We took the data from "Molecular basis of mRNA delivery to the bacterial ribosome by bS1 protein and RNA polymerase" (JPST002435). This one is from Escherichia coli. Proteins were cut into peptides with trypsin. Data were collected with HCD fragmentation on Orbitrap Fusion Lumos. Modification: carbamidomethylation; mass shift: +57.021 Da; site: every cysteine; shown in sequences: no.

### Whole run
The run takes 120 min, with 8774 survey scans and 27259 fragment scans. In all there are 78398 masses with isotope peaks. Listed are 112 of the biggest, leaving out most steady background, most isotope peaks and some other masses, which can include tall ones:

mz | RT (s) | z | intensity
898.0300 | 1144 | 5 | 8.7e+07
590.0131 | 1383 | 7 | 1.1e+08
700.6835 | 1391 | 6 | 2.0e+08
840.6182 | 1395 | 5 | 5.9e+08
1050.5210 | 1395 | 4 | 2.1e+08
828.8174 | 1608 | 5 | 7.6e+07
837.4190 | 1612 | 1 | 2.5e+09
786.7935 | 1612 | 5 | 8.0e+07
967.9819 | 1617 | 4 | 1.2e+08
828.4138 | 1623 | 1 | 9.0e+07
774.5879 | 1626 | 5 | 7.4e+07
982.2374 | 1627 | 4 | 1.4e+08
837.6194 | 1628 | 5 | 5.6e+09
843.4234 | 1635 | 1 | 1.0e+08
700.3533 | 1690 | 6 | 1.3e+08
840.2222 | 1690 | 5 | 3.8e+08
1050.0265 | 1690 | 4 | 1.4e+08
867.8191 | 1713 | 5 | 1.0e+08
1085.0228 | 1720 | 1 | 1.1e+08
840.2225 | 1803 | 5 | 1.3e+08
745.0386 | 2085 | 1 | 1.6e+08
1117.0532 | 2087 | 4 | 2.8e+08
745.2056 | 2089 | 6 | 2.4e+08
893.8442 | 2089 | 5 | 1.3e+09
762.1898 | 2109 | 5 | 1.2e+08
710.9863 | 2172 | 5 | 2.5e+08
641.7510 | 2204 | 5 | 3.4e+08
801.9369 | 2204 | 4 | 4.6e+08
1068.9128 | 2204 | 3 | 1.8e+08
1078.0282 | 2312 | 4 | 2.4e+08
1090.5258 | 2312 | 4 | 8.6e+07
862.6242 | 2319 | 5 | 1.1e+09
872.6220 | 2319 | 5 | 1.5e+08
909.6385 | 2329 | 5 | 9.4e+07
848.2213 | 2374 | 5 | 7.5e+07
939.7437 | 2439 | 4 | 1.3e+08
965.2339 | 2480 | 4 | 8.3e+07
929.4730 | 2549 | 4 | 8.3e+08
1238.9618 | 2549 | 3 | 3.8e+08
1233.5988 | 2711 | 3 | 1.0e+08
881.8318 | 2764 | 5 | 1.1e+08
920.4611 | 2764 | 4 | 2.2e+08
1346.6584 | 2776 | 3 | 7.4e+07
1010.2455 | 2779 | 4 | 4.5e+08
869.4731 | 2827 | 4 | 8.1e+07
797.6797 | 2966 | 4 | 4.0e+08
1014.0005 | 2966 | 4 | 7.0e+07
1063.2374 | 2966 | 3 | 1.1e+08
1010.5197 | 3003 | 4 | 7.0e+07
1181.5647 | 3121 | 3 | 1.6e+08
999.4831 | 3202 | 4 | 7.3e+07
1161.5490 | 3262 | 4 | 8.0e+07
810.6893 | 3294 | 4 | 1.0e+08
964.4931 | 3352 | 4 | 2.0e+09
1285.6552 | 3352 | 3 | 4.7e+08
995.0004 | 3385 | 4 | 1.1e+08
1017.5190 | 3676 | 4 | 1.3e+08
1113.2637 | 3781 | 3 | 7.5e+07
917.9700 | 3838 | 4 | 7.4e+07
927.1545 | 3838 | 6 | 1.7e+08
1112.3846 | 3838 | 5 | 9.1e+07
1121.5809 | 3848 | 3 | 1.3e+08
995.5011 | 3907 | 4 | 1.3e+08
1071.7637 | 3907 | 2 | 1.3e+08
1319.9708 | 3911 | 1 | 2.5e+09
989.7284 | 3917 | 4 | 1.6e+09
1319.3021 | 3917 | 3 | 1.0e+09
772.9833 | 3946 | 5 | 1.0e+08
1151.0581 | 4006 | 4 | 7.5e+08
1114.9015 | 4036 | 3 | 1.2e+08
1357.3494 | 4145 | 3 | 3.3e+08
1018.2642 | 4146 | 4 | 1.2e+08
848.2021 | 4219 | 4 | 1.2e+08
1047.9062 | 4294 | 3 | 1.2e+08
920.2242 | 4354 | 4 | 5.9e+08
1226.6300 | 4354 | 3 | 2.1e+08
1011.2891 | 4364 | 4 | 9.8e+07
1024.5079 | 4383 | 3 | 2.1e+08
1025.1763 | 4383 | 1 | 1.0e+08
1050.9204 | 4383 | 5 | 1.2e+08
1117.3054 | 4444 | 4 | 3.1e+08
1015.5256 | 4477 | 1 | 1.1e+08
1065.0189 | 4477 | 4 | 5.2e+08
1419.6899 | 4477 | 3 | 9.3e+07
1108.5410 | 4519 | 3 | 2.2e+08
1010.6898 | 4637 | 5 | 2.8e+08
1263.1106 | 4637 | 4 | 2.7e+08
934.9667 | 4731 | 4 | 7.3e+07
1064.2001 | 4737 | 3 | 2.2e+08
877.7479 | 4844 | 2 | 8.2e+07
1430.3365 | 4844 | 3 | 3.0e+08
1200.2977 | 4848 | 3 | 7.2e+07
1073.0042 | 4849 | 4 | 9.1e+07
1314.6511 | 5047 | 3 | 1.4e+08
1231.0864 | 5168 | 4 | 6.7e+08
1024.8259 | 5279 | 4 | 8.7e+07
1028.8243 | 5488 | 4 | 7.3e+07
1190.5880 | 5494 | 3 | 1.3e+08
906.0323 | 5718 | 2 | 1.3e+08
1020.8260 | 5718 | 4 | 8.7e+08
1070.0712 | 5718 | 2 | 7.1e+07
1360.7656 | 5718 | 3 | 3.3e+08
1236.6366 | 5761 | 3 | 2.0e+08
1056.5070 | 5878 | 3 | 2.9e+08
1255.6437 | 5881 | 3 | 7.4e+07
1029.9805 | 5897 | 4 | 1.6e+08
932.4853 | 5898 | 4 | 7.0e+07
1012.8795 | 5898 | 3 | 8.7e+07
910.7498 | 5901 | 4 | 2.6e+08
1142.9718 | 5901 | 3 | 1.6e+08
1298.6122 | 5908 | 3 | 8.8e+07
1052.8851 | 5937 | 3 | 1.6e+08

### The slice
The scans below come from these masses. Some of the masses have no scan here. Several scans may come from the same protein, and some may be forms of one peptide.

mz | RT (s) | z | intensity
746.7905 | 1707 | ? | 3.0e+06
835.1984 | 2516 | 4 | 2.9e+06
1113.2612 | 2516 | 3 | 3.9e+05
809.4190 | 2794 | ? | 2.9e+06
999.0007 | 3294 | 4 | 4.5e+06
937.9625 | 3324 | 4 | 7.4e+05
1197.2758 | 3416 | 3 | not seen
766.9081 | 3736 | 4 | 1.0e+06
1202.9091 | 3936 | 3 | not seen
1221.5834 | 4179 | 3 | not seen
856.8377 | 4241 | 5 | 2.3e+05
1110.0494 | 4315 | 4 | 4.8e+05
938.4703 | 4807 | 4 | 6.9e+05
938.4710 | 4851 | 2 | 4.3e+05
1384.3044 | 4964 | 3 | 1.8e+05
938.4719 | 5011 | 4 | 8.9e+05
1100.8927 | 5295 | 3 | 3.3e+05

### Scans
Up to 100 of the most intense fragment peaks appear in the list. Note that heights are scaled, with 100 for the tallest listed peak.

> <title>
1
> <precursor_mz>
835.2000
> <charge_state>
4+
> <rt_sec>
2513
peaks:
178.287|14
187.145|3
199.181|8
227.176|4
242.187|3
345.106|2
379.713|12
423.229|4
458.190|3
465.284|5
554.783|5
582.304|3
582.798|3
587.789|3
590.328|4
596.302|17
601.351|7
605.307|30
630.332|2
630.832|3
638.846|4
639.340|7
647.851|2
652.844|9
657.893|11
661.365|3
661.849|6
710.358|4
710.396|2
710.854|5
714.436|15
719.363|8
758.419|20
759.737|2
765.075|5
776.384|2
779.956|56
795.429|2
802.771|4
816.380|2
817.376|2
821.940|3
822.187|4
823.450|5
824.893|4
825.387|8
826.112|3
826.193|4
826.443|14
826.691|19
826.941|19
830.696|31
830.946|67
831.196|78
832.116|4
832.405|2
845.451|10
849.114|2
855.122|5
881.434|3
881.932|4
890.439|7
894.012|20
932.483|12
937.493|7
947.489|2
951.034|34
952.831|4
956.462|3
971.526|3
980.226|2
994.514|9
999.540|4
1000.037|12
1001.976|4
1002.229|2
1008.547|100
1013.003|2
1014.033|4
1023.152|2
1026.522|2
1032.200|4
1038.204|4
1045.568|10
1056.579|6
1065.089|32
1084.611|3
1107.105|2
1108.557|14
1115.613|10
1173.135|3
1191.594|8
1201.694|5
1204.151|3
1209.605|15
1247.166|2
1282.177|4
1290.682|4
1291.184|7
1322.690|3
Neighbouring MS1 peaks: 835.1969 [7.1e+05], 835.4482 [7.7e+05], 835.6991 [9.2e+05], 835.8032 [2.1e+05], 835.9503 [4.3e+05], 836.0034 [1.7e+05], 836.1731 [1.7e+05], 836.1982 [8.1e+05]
Peak labels: no assignments
Candidate: unidentified

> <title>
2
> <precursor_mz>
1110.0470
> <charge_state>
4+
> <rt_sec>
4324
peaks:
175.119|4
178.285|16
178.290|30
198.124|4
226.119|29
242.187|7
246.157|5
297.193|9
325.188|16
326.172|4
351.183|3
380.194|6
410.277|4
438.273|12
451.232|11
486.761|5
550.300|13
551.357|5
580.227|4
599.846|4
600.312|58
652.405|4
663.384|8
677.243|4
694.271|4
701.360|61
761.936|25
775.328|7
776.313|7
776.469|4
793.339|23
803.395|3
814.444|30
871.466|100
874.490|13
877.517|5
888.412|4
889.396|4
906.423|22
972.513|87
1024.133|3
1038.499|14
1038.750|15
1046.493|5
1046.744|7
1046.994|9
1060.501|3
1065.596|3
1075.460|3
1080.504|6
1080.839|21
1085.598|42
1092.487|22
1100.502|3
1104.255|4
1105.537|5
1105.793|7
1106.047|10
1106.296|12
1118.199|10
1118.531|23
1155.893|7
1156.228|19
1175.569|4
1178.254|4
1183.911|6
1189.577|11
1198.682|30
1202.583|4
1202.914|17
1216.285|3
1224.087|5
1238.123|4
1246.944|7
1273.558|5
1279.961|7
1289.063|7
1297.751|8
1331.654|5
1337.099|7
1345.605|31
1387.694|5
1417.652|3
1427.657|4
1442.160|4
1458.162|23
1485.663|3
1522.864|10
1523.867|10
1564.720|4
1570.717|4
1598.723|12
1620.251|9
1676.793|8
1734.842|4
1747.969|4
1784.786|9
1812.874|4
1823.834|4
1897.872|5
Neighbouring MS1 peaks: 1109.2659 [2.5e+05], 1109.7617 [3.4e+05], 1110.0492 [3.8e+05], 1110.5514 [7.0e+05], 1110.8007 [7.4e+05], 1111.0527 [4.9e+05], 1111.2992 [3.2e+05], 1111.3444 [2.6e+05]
Peak labels:
- y1, 175.119
- y2, 246.157
- y5, 600.312
- y6, 701.360
- y6 2+, 351.183
- y7, 814.444
- y8, 871.466
- y9, 972.513
- y9 2+, 486.761
- y10, 1085.598
- y11, 1198.682
- y11 2+, 599.846
- y12, 1297.751
- y15, 1522.864
- y15 2+, 761.936
- y17, 1747.969
- y17 2+, 874.490
- b5, 580.227
- b6, 694.271
- b7, 793.339
- b8, 906.423
- b10, 1092.487
- b13, 1417.652
- b14, 1564.720
- b22 2+, 1289.063
- b23 2+, 1345.605
- b25 2+, 1458.162
- b28 2+, 1570.717
- b29 2+, 1620.251
- b30 2+, 1676.793
- b6-NH3, 677.243
- b7-H2O, 775.328
- b7-NH3, 776.313
- b8-H2O, 888.412
- b8-NH3, 889.396
- b10-NH3, 1075.460
- b23-NH3 2+, 1337.099
- precursor-H2O 4+, 1105.537
- precursor-NH3 4+, 1105.793
- int. PQ-CO, 198.124
- int. PQ, 226.119
- int. KPA, 297.193
- int. PGAV, 325.188
- int. PEV, 326.172
- int. PQPG, 380.194
- int. PGAVL, 438.273
- int. PQPGA, 451.232
- int. PQPGAV, 550.300
- int. PGAVLI, 551.357
- precursor-NH3 4+ 13C, 1106.047
- precursor-NH3 4+ 13C2, 1106.296
- y15 13C, 1523.867
Candidate: TDSEFNVIGEPEVFYCKPADDYLPQPGAVLITGITPQEAR (confidence 99%)
Source protein: Exodeoxyribonuclease I (sbcB, P04995)

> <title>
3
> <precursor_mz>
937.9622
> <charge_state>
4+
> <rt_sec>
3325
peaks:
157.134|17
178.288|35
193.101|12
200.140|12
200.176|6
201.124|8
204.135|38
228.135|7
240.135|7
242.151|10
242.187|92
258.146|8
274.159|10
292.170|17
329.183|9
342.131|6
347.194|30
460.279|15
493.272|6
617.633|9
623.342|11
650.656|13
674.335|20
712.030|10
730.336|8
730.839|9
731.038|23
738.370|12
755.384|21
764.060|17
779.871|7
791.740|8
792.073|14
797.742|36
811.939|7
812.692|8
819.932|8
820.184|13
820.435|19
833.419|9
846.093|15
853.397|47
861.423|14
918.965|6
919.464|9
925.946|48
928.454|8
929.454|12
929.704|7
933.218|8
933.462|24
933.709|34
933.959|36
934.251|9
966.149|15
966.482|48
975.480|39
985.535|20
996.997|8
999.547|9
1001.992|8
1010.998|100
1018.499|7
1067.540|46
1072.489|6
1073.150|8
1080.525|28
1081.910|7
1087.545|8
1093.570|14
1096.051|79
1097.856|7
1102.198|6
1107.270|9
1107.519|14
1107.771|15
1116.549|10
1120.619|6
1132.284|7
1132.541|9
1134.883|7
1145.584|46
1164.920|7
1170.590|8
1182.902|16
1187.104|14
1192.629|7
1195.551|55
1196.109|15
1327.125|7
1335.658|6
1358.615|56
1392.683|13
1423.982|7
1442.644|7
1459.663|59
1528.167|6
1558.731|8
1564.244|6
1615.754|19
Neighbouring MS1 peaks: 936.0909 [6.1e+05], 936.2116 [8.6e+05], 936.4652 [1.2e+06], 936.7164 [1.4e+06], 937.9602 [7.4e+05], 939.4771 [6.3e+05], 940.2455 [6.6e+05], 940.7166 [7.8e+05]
Peak labels:
- y2, 204.135
- y3, 347.194
- y4, 460.279
- y5, 623.342
- y6, 738.370
- y7, 853.397
- y8, 966.482
- y9, 1080.525
- y10, 1195.551
- y11, 1358.615
- y12, 1459.663
- y12 2+, 730.336
- y13, 1558.731
- y13 2+, 779.871
- y14, 1615.754
- b2, 200.140
- b14 2+, 755.384
- b16 2+, 861.423
- b17 2+, 925.946
- b17 3+, 617.633
- b18 2+, 975.480
- b18 3+, 650.656
- b19 2+, 1010.998
- b19 3+, 674.335
- b20 2+, 1067.540
- b20 3+, 712.030
- b21 2+, 1096.051
- b21 3+, 731.038
- b22 2+, 1145.584
- b22 3+, 764.060
- b23 2+, 1196.109
- b23 3+, 797.742
- b26 3+, 928.454
- b27 3+, 966.149
- b31 3+, 1134.883
- y3-H2O, 329.183
- y12-NH3, 1442.644
- b19-H2O 2+, 1001.992
- b21-NH3 2+, 1087.545
- b23-H2O 2+, 1187.104
- precursor-H2O 4+, 933.462
- precursor-NH3 4+, 933.709
- int. SL, 201.124
- int. NI, 228.135
- int. GVT-H2O, 240.135
- int. ALG, 242.151
- int. GVT, 258.146
- int. PDE, 342.131
- y12 2+ 13C, 730.839
- precursor-NH3 4+ 13C, 933.959
Candidate: KAPTADLEDDRPSLPDEVALGVTYDNIDDYLE[Methyl]GK (confidence 90%)
Source protein: NH(3)-dependent NAD(+) synthetase (nadE, P18843)

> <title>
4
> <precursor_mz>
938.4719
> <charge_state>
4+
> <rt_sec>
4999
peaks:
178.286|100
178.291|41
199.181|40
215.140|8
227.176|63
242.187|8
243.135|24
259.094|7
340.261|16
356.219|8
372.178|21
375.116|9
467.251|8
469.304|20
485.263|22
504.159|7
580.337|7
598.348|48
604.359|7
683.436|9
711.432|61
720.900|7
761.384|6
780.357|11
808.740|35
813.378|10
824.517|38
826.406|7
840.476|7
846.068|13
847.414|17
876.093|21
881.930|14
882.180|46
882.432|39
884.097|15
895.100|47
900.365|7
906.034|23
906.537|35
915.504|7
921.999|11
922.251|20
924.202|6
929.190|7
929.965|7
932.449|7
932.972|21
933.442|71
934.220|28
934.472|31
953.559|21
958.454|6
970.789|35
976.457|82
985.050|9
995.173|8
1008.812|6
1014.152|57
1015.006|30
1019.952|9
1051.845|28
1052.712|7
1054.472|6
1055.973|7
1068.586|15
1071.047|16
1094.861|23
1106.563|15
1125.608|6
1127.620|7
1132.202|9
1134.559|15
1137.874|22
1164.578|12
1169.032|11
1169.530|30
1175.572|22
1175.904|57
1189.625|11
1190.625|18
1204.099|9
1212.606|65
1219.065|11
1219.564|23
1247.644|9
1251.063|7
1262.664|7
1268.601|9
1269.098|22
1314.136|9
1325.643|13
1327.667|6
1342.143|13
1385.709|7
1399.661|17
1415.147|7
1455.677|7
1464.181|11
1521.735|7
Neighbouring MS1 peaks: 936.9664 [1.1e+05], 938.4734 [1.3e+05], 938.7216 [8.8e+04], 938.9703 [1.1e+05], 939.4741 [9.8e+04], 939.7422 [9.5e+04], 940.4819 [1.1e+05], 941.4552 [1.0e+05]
Peak labels: no assignments
Candidate: unidentified

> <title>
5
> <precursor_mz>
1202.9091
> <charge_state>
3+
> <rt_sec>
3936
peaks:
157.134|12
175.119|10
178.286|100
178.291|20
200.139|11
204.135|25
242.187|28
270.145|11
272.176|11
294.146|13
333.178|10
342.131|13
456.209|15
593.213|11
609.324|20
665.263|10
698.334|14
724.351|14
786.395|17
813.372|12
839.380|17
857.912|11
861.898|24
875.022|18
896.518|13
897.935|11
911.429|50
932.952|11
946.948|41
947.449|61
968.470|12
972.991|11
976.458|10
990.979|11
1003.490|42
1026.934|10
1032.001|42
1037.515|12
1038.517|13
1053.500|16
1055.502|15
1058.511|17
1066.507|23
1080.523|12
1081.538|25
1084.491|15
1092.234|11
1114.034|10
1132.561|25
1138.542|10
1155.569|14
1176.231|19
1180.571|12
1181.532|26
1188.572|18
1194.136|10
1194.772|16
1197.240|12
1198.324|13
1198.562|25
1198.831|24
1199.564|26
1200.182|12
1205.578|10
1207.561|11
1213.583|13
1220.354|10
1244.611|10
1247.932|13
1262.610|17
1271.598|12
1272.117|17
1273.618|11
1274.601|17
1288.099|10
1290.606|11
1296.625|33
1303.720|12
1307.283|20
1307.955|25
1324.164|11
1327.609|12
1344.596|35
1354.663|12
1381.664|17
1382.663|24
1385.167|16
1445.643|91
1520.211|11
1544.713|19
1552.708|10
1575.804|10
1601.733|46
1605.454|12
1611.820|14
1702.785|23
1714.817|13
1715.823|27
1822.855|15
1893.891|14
Peak labels:
- y2, 204.135
- y3, 333.178
- y5, 609.324
- y6, 724.351
- y7, 839.380
- y9, 1066.507
- y11, 1344.596
- y12, 1445.643
- y13, 1544.713
- y14, 1601.733
- y15, 1714.817
- y15 2+, 857.912
- b3, 270.145
- b5, 456.209
- b7, 698.334
- b10, 1084.491
- b13, 1381.664
- b16 2+, 861.898
- b17 2+, 911.429
- b18 2+, 946.948
- b19 2+, 1003.490
- b20 2+, 1032.001
- b21 2+, 1081.538
- b23 2+, 1213.583
- precursor-NH3 3+, 1197.240
- int. PDE, 342.131
- b18 2+ 13C, 947.449
- b13 13C, 1382.663
Candidate: APTADLEDDRPSLPDEVALGVTYDNIDDYLEGK (confidence 99%)
Source protein: NH(3)-dependent NAD(+) synthetase (nadE, P18843)

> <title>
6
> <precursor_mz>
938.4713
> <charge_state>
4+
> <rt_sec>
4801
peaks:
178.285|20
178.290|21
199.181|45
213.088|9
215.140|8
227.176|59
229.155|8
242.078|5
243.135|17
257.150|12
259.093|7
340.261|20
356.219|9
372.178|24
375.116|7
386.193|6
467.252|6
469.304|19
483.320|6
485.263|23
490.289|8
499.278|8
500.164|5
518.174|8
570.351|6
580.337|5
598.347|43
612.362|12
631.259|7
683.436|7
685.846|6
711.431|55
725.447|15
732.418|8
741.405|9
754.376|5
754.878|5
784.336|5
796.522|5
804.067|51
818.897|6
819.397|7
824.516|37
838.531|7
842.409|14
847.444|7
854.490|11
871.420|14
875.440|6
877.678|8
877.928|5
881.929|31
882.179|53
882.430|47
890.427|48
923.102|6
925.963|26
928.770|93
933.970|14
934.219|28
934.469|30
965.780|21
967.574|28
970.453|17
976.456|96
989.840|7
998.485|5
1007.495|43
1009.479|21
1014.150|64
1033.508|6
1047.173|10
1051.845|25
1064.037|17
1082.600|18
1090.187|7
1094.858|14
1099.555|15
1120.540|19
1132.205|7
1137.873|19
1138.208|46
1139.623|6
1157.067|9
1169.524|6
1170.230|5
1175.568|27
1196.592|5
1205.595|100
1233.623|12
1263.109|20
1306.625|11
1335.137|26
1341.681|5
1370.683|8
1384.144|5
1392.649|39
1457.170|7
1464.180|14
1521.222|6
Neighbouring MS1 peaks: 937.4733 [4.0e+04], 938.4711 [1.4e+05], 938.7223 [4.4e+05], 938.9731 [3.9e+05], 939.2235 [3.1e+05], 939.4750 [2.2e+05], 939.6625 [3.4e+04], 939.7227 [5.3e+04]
Peak labels:
- y4, 490.289
- y6, 732.418
- y7, 847.444
- y9, 1033.508
- y10, 1120.540
- y11, 1233.623
- y12, 1370.683
- y12 2+, 685.846
- y13 2+, 754.376
- y14 2+, 818.897
- y15 2+, 875.440
- y16 2+, 925.963
- y17 2+, 1007.495
- y18 2+, 1064.037
- y19 2+, 1099.555
- y20 2+, 1157.067
- y21 2+, 1205.595
- y21 3+, 804.067
- y22 2+, 1263.109
- y22 3+, 842.409
- y23 2+, 1306.625
- y23 3+, 871.420
- y24 2+, 1335.137
- y24 3+, 890.427
- y25 2+, 1392.649
- y25 3+, 928.770
- y26 2+, 1464.180
- y26 3+, 976.456
- y27 3+, 1014.150
- y28 3+, 1051.845
- y29 3+, 1094.858
- y30 3+, 1137.873
- y31 3+, 1175.568
- y31 4+, 881.929
- b2, 227.176
- b3, 340.261
- b4, 469.304
- b5, 598.347
- b6, 711.431
- b7, 824.516
- b8, 967.574
- b9, 1082.600
- b10, 1139.623
- b12, 1341.681
- y17-H2O 2+, 998.485
- y21-H2O 2+, 1196.592
- y25-NH3 2+, 1384.144
- b5-H2O, 580.337
- a2, 199.181
- a5, 570.351
- a6, 683.436
- a7, 796.522
- precursor-H2O 4+, 933.970
- precursor-NH3 4+, 934.219
- int. DP, 213.088
- int. TI, 215.140
- int. LE[Methyl]-CO, 229.155
- int. IE, 243.135
- int. LE[Methyl], 257.150
- int. EE, 259.093
- int. IIE, 356.219
- int. IEE, 372.178
- int. DGSD, 375.116
- int. IIEE, 485.263
- int. ELLE[Methyl], 499.278
- y13 2+ 13C, 754.878
- y14 2+ 13C, 819.397
- y31 4+ 13C, 882.179
- y31 4+ 13C2, 882.430
- precursor-NH3 4+ 13C, 934.469
- y30 3+ 13C, 1138.208
Candidate: LIIEELLE[Methyl]DGSDPDALYTIEHHLSADDLETLEK (confidence 85%); or other (confidence 15%)
Source protein: Regulator of ribonuclease activity B (rraB, P0AF91)

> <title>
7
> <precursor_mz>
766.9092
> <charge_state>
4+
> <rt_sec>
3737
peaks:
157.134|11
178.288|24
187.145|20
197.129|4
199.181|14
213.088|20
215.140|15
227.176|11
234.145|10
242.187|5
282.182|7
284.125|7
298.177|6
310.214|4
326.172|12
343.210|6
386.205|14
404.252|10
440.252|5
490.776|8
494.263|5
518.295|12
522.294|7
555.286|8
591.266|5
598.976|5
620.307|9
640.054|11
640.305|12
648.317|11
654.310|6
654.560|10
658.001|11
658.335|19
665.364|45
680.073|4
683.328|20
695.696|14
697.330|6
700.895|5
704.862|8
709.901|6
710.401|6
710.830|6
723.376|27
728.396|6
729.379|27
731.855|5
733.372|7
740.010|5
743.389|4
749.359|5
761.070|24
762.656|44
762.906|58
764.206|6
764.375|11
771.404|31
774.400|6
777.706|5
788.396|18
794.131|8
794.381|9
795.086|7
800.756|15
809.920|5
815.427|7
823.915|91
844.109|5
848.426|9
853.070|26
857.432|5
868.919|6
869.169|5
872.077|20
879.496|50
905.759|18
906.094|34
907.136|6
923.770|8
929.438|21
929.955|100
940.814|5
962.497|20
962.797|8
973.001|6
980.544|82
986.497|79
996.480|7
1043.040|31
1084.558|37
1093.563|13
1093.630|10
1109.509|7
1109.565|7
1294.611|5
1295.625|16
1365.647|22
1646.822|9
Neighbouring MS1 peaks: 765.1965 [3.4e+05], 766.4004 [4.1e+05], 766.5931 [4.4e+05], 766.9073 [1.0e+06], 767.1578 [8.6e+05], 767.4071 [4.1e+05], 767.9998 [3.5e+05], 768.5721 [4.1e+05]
Peak labels:
- y2, 234.145
- y4, 404.252
- y5, 518.295
- y6, 665.364
- y8, 879.496
- y8 2+, 440.252
- y9, 980.544
- y9 2+, 490.776
- y10, 1093.630
- y13 2+, 709.901
- b2, 227.176
- b10 2+, 591.266
- b11, 1294.611
- b12, 1365.647
- b12 2+, 683.328
- b13 2+, 731.855
- b14 2+, 788.396
- b15, 1646.822
- b15 2+, 823.915
- b17 2+, 929.955
- b17 3+, 620.307
- b18 2+, 986.497
- b18 3+, 658.001
- b19 2+, 1043.040
- b19 3+, 695.696
- b20 2+, 1093.563
- b20 3+, 729.379
- b22 3+, 800.756
- y13-H2O 2+, 700.895
- b20-H2O 2+, 1084.558
- a2, 199.181
- precursor-NH3 4+, 762.656
- int. LT-CO, 187.145
- int. LT-H2O, 197.129
- int. PD, 213.088
- int. LT, 215.140
- int. IAP, 282.182
- int. APD, 284.125
- int. PDL, 326.172
- int. PLAPD, 494.263
- b18 3+ 13C, 658.335
- y13 2+ 13C, 710.401
- precursor-NH3 4+ 13C, 762.906
Candidate: ILYDDAEHHSIAPLAPDLLTITFNGLSK (confidence 99%)
Source protein: Glutamate-pyruvate aminotransferase AlaA (alaA, P0A959)

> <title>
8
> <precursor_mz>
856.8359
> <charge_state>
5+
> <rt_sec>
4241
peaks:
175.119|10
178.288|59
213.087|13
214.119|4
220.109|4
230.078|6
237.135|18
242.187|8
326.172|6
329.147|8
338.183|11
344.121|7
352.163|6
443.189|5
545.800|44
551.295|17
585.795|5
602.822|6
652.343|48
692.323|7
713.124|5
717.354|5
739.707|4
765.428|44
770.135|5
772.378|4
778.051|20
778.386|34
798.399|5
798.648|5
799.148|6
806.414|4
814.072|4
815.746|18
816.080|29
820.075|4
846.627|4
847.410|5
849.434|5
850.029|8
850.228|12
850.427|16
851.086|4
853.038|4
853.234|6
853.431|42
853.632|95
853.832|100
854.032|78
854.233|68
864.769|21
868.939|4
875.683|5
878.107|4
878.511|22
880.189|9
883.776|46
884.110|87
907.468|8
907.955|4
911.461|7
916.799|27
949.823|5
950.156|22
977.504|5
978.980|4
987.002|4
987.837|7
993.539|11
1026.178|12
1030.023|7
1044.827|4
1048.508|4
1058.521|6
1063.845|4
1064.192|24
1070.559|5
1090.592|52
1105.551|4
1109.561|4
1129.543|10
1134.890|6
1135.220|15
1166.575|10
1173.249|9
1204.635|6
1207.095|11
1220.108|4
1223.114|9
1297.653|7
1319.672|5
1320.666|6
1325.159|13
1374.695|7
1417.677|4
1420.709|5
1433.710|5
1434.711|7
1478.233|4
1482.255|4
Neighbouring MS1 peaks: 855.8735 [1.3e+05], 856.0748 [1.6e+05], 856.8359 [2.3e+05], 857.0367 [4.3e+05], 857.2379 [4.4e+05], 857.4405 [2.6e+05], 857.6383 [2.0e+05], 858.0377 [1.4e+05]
Peak labels:
- y1, 175.119
- y2, 338.183
- y4, 551.295
- y5, 652.343
- y6, 765.428
- y7, 878.511
- y8, 993.539
- y9, 1090.592
- y9 2+, 545.800
- y10, 1204.635
- y10 2+, 602.822
- y11, 1319.672
- y12, 1433.710
- y12 2+, 717.354
- b2, 237.135
- b3, 352.163
- b9, 977.504
- b18 2+, 1030.023
- b20 3+, 739.707
- b21 2+, 1166.575
- b21 3+, 778.051
- b22 2+, 1223.114
- b22 3+, 815.746
- b23 3+, 864.769
- b24 2+, 1325.159
- b24 3+, 883.776
- b25 2+, 1374.695
- b25 3+, 916.799
- b26 3+, 949.823
- b27 3+, 987.837
- b28 3+, 1026.178
- b29 3+, 1064.192
- b31 3+, 1134.890
- precursor-H2O 5+, 853.234
- precursor-NH3 5+, 853.431
- int. PD, 213.087
- int. VN, 214.119
- int. ND, 230.078
- int. PDI, 326.172
- int. VND, 329.147
- int. NDN, 344.121
- int. VNDN, 443.189
- b21 3+ 13C, 778.386
- b22 3+ 13C, 816.080
- precursor-NH3 5+ 13C, 853.632
- precursor-NH3 5+ 13C2, 853.832
- precursor-NH3 5+ 13C3, 854.032
- b24 3+ 13C, 884.110
- b31 3+ 13C, 1135.220
- y11 13C, 1320.666
- y12 13C, 1434.711
Candidate: VHDLDGNLIFAHNLDRDIASDLFGVVNDNPDIITNVYR (confidence 99%)
Source protein: Pyridoxal phosphate phosphatase YigL (yigL, Q8X8L6)

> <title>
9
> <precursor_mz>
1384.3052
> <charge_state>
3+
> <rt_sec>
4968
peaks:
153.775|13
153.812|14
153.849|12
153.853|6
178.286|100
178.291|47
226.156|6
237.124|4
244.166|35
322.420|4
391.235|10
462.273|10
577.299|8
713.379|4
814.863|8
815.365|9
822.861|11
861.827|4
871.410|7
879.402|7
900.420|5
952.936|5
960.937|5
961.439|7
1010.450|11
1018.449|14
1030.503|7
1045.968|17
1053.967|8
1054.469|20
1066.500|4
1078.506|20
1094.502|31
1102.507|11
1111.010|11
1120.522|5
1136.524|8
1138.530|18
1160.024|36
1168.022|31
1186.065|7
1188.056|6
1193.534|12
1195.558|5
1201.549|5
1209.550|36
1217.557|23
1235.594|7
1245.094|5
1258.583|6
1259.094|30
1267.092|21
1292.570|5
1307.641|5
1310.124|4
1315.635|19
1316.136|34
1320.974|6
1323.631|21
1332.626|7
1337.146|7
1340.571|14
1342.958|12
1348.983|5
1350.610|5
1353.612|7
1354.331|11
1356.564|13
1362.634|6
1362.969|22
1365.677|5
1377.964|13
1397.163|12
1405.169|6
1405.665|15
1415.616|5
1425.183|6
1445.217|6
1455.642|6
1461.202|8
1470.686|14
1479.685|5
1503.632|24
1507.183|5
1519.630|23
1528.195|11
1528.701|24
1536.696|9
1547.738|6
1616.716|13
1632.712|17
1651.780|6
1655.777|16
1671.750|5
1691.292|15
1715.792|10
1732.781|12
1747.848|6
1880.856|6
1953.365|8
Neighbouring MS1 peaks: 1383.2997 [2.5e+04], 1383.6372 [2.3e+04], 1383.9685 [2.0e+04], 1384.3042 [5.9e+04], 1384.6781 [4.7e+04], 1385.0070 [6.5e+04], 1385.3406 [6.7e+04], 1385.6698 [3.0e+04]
Peak labels:
- y2, 244.166
- y3, 391.235
- y4, 462.273
- y5, 577.299
- y9, 1078.506
- y10, 1193.534
- y18 2+, 1066.500
- y25 2+, 1507.183
- b8, 900.420
- b10, 1138.530
- b12, 1350.610
- b14 2+, 814.863
- b15 2+, 871.410
- b16 2+, 952.936
- b17 2+, 1010.450
- b18 2+, 1045.968
- b19 2+, 1102.507
- b20 2+, 1160.024
- b21 2+, 1209.550
- b22 2+, 1259.094
- b23 2+, 1332.626
- b25 2+, 1479.685
- y2-H2O, 226.156
- b10-H2O, 1120.522
- b23-H2O 2+, 1323.631
- b25-H2O 2+, 1470.686
- b26-H2O 2+, 1528.195
- a2, 237.124
- b14 2+ 13C, 815.365
- b26-H2O 2+ 13C, 1528.701
Candidate: TYLNGDHVTHPDFMLYDALDVVFYMDPMCLDAFPK (confidence 75%); or other (confidence 25%)

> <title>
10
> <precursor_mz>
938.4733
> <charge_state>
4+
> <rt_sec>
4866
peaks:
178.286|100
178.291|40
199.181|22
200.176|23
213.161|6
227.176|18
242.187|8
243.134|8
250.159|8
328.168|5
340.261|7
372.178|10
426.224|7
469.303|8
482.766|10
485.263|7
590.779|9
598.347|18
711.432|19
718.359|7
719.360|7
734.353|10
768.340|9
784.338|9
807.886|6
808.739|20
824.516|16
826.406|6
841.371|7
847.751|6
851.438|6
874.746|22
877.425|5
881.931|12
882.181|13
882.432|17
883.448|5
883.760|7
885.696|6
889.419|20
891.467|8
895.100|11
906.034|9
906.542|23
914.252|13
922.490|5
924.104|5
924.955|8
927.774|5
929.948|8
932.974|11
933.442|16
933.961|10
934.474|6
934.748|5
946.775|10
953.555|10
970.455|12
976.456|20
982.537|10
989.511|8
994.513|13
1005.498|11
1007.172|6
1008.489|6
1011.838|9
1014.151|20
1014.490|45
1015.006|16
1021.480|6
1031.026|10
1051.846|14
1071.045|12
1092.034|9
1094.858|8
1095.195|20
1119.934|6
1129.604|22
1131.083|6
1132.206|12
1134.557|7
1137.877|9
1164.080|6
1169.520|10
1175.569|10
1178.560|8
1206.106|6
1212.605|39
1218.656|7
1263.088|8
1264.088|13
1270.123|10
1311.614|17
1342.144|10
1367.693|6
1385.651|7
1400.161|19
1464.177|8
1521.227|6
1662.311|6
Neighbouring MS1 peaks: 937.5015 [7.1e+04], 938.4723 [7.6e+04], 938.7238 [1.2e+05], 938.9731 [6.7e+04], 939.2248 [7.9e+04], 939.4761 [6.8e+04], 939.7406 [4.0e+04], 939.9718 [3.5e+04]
Peak labels: no assignments
Candidate: none found

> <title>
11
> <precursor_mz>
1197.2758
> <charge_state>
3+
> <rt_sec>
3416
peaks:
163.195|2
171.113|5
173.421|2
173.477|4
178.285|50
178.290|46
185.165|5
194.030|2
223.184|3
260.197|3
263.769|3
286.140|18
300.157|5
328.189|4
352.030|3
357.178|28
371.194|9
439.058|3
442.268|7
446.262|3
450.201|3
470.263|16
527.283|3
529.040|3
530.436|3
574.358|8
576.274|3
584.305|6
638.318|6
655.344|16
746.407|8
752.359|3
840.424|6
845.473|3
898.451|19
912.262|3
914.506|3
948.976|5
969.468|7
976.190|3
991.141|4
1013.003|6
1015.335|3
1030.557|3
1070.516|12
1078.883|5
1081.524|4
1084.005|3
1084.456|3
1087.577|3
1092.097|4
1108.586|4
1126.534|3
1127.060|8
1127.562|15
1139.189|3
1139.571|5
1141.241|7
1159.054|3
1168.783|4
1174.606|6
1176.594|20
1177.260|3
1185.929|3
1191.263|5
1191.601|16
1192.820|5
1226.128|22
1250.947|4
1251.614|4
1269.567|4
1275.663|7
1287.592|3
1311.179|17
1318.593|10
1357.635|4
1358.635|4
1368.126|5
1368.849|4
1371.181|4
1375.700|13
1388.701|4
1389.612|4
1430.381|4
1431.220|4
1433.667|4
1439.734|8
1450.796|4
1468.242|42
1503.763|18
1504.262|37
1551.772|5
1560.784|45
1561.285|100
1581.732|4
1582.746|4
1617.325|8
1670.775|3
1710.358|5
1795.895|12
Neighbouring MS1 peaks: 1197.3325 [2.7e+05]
Peak labels:
- y2, 260.197
- y4, 446.262
- y5, 574.358
- y7, 746.407
- y8, 845.473
- y10, 1030.557
- y11, 1087.577
- y12, 1174.606
- y14, 1388.701
- y15, 1551.772
- y17, 1795.895
- y17 2+, 898.451
- y18 2+, 948.976
- y19 2+, 1013.003
- y20 2+, 1070.516
- y21 2+, 1127.060
- y22 2+, 1176.594
- y23 2+, 1226.128
- y24 2+, 1275.663
- y25 2+, 1311.179
- y26 2+, 1375.700
- y27 2+, 1439.734
- y28 2+, 1468.242
- y29 2+, 1503.763
- y30 2+, 1560.784
- y31 2+, 1617.325
- y33 2+, 1710.358
- b2, 171.113
- b3, 286.140
- b4, 357.178
- b5, 470.263
- b6, 584.305
- b7, 655.344
- b9, 840.424
- b10, 969.468
- b12, 1139.571
- b15, 1450.796
- y27-NH3 2+, 1431.220
- b7-NH3, 638.318
- a5, 442.268
- precursor-H2O 3+, 1191.263
- precursor-NH3 3+, 1191.601
- int. DAI, 300.157
- int. VLD, 328.189
- y21 2+ 13C, 1127.562
- y29 2+ 13C, 1504.262
- y30 2+ 13C, 1561.285
Candidate: AVDAINAGQEAVVVLDQTPFYAE[Methyl]SGGQVGDKGELK (confidence 90%)
Source protein: Alanine--tRNA ligase (alaS, P00957)

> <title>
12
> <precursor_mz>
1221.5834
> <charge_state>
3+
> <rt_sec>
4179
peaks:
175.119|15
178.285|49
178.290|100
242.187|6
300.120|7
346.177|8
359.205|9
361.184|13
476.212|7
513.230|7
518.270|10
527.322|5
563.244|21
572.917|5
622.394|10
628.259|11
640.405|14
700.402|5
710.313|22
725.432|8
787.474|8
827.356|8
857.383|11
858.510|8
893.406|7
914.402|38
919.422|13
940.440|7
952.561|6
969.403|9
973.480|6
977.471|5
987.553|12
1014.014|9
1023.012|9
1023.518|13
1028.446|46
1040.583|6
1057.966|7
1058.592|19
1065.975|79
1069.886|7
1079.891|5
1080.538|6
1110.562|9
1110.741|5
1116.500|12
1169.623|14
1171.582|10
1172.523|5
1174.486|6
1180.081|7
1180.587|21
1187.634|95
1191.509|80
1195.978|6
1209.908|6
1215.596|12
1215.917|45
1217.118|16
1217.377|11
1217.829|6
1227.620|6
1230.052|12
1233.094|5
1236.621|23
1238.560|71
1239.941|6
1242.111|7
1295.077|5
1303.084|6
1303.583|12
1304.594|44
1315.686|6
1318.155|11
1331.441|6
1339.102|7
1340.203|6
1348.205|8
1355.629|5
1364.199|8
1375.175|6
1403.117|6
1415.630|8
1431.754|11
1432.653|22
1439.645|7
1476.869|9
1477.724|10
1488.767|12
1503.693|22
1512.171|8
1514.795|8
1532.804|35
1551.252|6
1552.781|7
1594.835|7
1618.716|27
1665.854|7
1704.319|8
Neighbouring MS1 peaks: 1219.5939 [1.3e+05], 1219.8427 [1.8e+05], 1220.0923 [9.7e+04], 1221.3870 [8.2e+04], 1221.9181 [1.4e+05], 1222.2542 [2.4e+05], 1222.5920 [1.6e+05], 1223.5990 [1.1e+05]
Peak labels:
- y1, 175.119
- y3, 361.184
- y4, 476.212
- y5, 563.244
- y6, 710.313
- y7, 857.383
- y8, 914.402
- y9, 1028.446
- y10, 1191.509
- y11, 1304.594
- y12, 1432.653
- y13, 1503.693
- y14, 1618.716
- y19 2+, 1065.975
- y20 2+, 1116.500
- y22 2+, 1238.560
- y23 2+, 1303.084
- y25 2+, 1403.117
- y27 2+, 1512.171
- b5, 527.322
- b6, 640.405
- b7, 787.474
- b8, 858.510
- b9, 987.553
- b10, 1058.592
- b11, 1187.634
- b13, 1431.754
- b14, 1532.804
- b18 2+, 973.480
- b19 2+, 1023.012
- b20 2+, 1080.538
- b22 2+, 1180.081
- b23 2+, 1236.621
- b24 2+, 1318.155
- b25 2+, 1375.175
- y10-NH3, 1174.486
- y12-NH3, 1415.630
- y22-NH3 2+, 1230.052
- b6-H2O, 622.394
- b10-H2O, 1040.583
- b11-H2O, 1169.623
- b14-H2O, 1514.795
- b19-H2O 2+, 1014.014
- b23-H2O 2+, 1227.620
- precursor-NH3 3+, 1215.917
- int. PSD, 300.120
- int. PFT, 346.177
- int. PSDNV, 513.230
- int. PSDNVD, 628.259
- b19 2+ 13C, 1023.518
- y23 2+ 13C, 1303.583
Candidate: EKVVAIFAEAEPFTPSDNVDAQLYNGFFSDADR (confidence 99%)
Source protein: Exodeoxyribonuclease I (sbcB, P04995)

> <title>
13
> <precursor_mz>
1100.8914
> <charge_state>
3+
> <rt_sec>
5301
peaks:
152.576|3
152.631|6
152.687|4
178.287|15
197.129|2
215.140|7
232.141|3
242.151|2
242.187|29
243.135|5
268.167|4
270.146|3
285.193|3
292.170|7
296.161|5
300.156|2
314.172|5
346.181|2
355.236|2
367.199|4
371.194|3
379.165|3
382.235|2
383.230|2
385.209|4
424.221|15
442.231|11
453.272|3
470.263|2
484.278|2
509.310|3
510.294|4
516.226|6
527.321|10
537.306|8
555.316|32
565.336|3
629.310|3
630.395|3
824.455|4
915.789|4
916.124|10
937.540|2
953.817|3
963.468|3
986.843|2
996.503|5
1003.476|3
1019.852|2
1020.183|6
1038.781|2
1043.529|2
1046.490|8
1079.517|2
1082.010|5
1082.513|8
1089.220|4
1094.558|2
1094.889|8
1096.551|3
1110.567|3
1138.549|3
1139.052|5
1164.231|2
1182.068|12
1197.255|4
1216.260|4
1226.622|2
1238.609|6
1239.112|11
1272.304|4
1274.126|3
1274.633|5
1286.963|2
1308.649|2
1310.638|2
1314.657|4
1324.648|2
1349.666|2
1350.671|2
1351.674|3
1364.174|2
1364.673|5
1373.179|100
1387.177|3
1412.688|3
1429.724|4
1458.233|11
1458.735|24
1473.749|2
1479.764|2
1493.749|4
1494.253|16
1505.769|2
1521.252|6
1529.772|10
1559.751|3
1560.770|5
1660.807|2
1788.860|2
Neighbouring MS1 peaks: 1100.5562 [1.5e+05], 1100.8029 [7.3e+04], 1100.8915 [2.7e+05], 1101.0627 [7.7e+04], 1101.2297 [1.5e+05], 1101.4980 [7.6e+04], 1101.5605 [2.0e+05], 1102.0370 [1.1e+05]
Peak labels:
- y13, 1560.770
- y17 2+, 1003.476
- y19 2+, 1082.513
- y20 2+, 1139.052
- y22 2+, 1239.112
- y23 2+, 1274.633
- y27 2+, 1458.735
- y28 2+, 1494.253
- y28 3+, 996.503
- y29 2+, 1529.772
- y29 3+, 1020.183
- b2, 243.135
- b3, 314.172
- b4, 385.209
- b5, 442.231
- b6, 555.316
- b9, 824.455
- b10, 937.540
- y11-H2O, 1324.648
- y25-H2O 2+, 1364.673
- y29-NH3 2+, 1521.252
- b3-H2O, 296.161
- b4-H2O, 367.199
- b5-H2O, 424.221
- b6-H2O, 537.306
- a2, 215.140
- a6, 527.321
- precursor-H2O 3+, 1094.889
- int. AGL, 242.151
- int. GLP, 268.167
- int. PTA, 270.146
- int. QLL, 355.236
- int. LPTA, 383.230
- int. PTAIS, 470.263
Candidate: ELAAGLPTAISLASTDQTFADDLQQLLH[Oxidation]CGK (confidence 30%); or other (confidence 70%)
Source protein: Glycerol-3-phosphate dehydrogenase [NAD(P)+] (gpsA, P0A6S9), if the peptide is right

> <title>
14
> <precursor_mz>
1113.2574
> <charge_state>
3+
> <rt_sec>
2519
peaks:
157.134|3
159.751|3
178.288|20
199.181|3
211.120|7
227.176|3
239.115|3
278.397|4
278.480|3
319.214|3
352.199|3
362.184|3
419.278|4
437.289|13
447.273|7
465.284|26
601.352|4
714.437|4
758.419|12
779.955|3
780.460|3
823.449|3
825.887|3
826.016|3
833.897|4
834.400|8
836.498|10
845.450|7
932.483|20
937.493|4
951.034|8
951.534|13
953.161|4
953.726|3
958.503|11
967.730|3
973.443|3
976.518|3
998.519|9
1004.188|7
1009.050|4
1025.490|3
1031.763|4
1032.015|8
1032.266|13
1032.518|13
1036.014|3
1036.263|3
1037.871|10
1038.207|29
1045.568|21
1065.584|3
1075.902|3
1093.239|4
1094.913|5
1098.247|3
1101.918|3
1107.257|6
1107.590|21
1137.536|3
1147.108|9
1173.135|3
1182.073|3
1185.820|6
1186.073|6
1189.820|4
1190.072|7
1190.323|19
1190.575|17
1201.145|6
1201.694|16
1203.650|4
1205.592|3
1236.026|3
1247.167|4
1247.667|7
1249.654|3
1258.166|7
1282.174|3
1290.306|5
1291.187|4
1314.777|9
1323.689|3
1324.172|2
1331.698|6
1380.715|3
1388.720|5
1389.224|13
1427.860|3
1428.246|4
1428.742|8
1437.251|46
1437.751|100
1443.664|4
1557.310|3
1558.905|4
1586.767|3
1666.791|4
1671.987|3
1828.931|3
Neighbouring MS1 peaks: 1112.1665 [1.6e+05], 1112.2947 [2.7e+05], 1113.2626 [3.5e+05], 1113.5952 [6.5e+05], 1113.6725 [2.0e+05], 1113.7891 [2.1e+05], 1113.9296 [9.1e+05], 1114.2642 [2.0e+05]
Peak labels: no assignments
Candidate: no reliable match

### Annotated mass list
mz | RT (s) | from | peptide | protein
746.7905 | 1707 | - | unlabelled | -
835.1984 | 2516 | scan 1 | unlabelled | -
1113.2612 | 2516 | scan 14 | unlabelled | -
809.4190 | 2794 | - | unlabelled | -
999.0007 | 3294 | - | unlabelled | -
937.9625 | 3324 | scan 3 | KAPTADLEDDRPSLPDEVALGVTYDNIDDYLE[Methyl]GK | nadE
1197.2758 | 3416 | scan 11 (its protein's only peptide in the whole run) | AVDAINAGQEAVVVLDQTPFYAE[Methyl]SGGQVGDKGELK | alaS (rests on one peptide)
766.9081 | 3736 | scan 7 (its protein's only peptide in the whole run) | ILYDDAEHHSIAPLAPDLLTITFNGLSK | alaA (rests on one peptide)
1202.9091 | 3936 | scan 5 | APTADLEDDRPSLPDEVALGVTYDNIDDYLEGK | nadE
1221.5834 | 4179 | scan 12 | EKVVAIFAEAEPFTPSDNVDAQLYNGFFSDADR | sbcB
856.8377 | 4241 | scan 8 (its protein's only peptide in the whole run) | VHDLDGNLIFAHNLDRDIASDLFGVVNDNPDIITNVYR | yigL (rests on one peptide)
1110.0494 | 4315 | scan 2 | TDSEFNVIGEPEVFYCKPADDYLPQPGAVLITGITPQEAR | sbcB
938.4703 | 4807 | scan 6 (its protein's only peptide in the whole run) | LIIEELLE[Methyl]DGSDPDALYTIEHHLSADDLETLEK | rraB (rests on one peptide)
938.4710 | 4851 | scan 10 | unlabelled | -
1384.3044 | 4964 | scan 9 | TYLNGDHVTHPDFMLYDALDVVFYMDPMCLDAFPK (uncertain) | -
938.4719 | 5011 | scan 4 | unlabelled | -
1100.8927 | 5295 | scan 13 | ELAAGLPTAISLASTDQTFADDLQQLLH[Oxidation]CGK (only a guess) | gpsA, if the peptide is right

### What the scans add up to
- Scans 2 and 12: 2 peptides of Exodeoxyribonuclease I (sbcB, P04995). These scans cover residues 36-75 and 345-377 of its 475 residues.
- Scans 3 and 5: 2 peptides of NH(3)-dependent NAD(+) synthetase (nadE, P18843). These scans cover residues 208-241 of its 275 residues.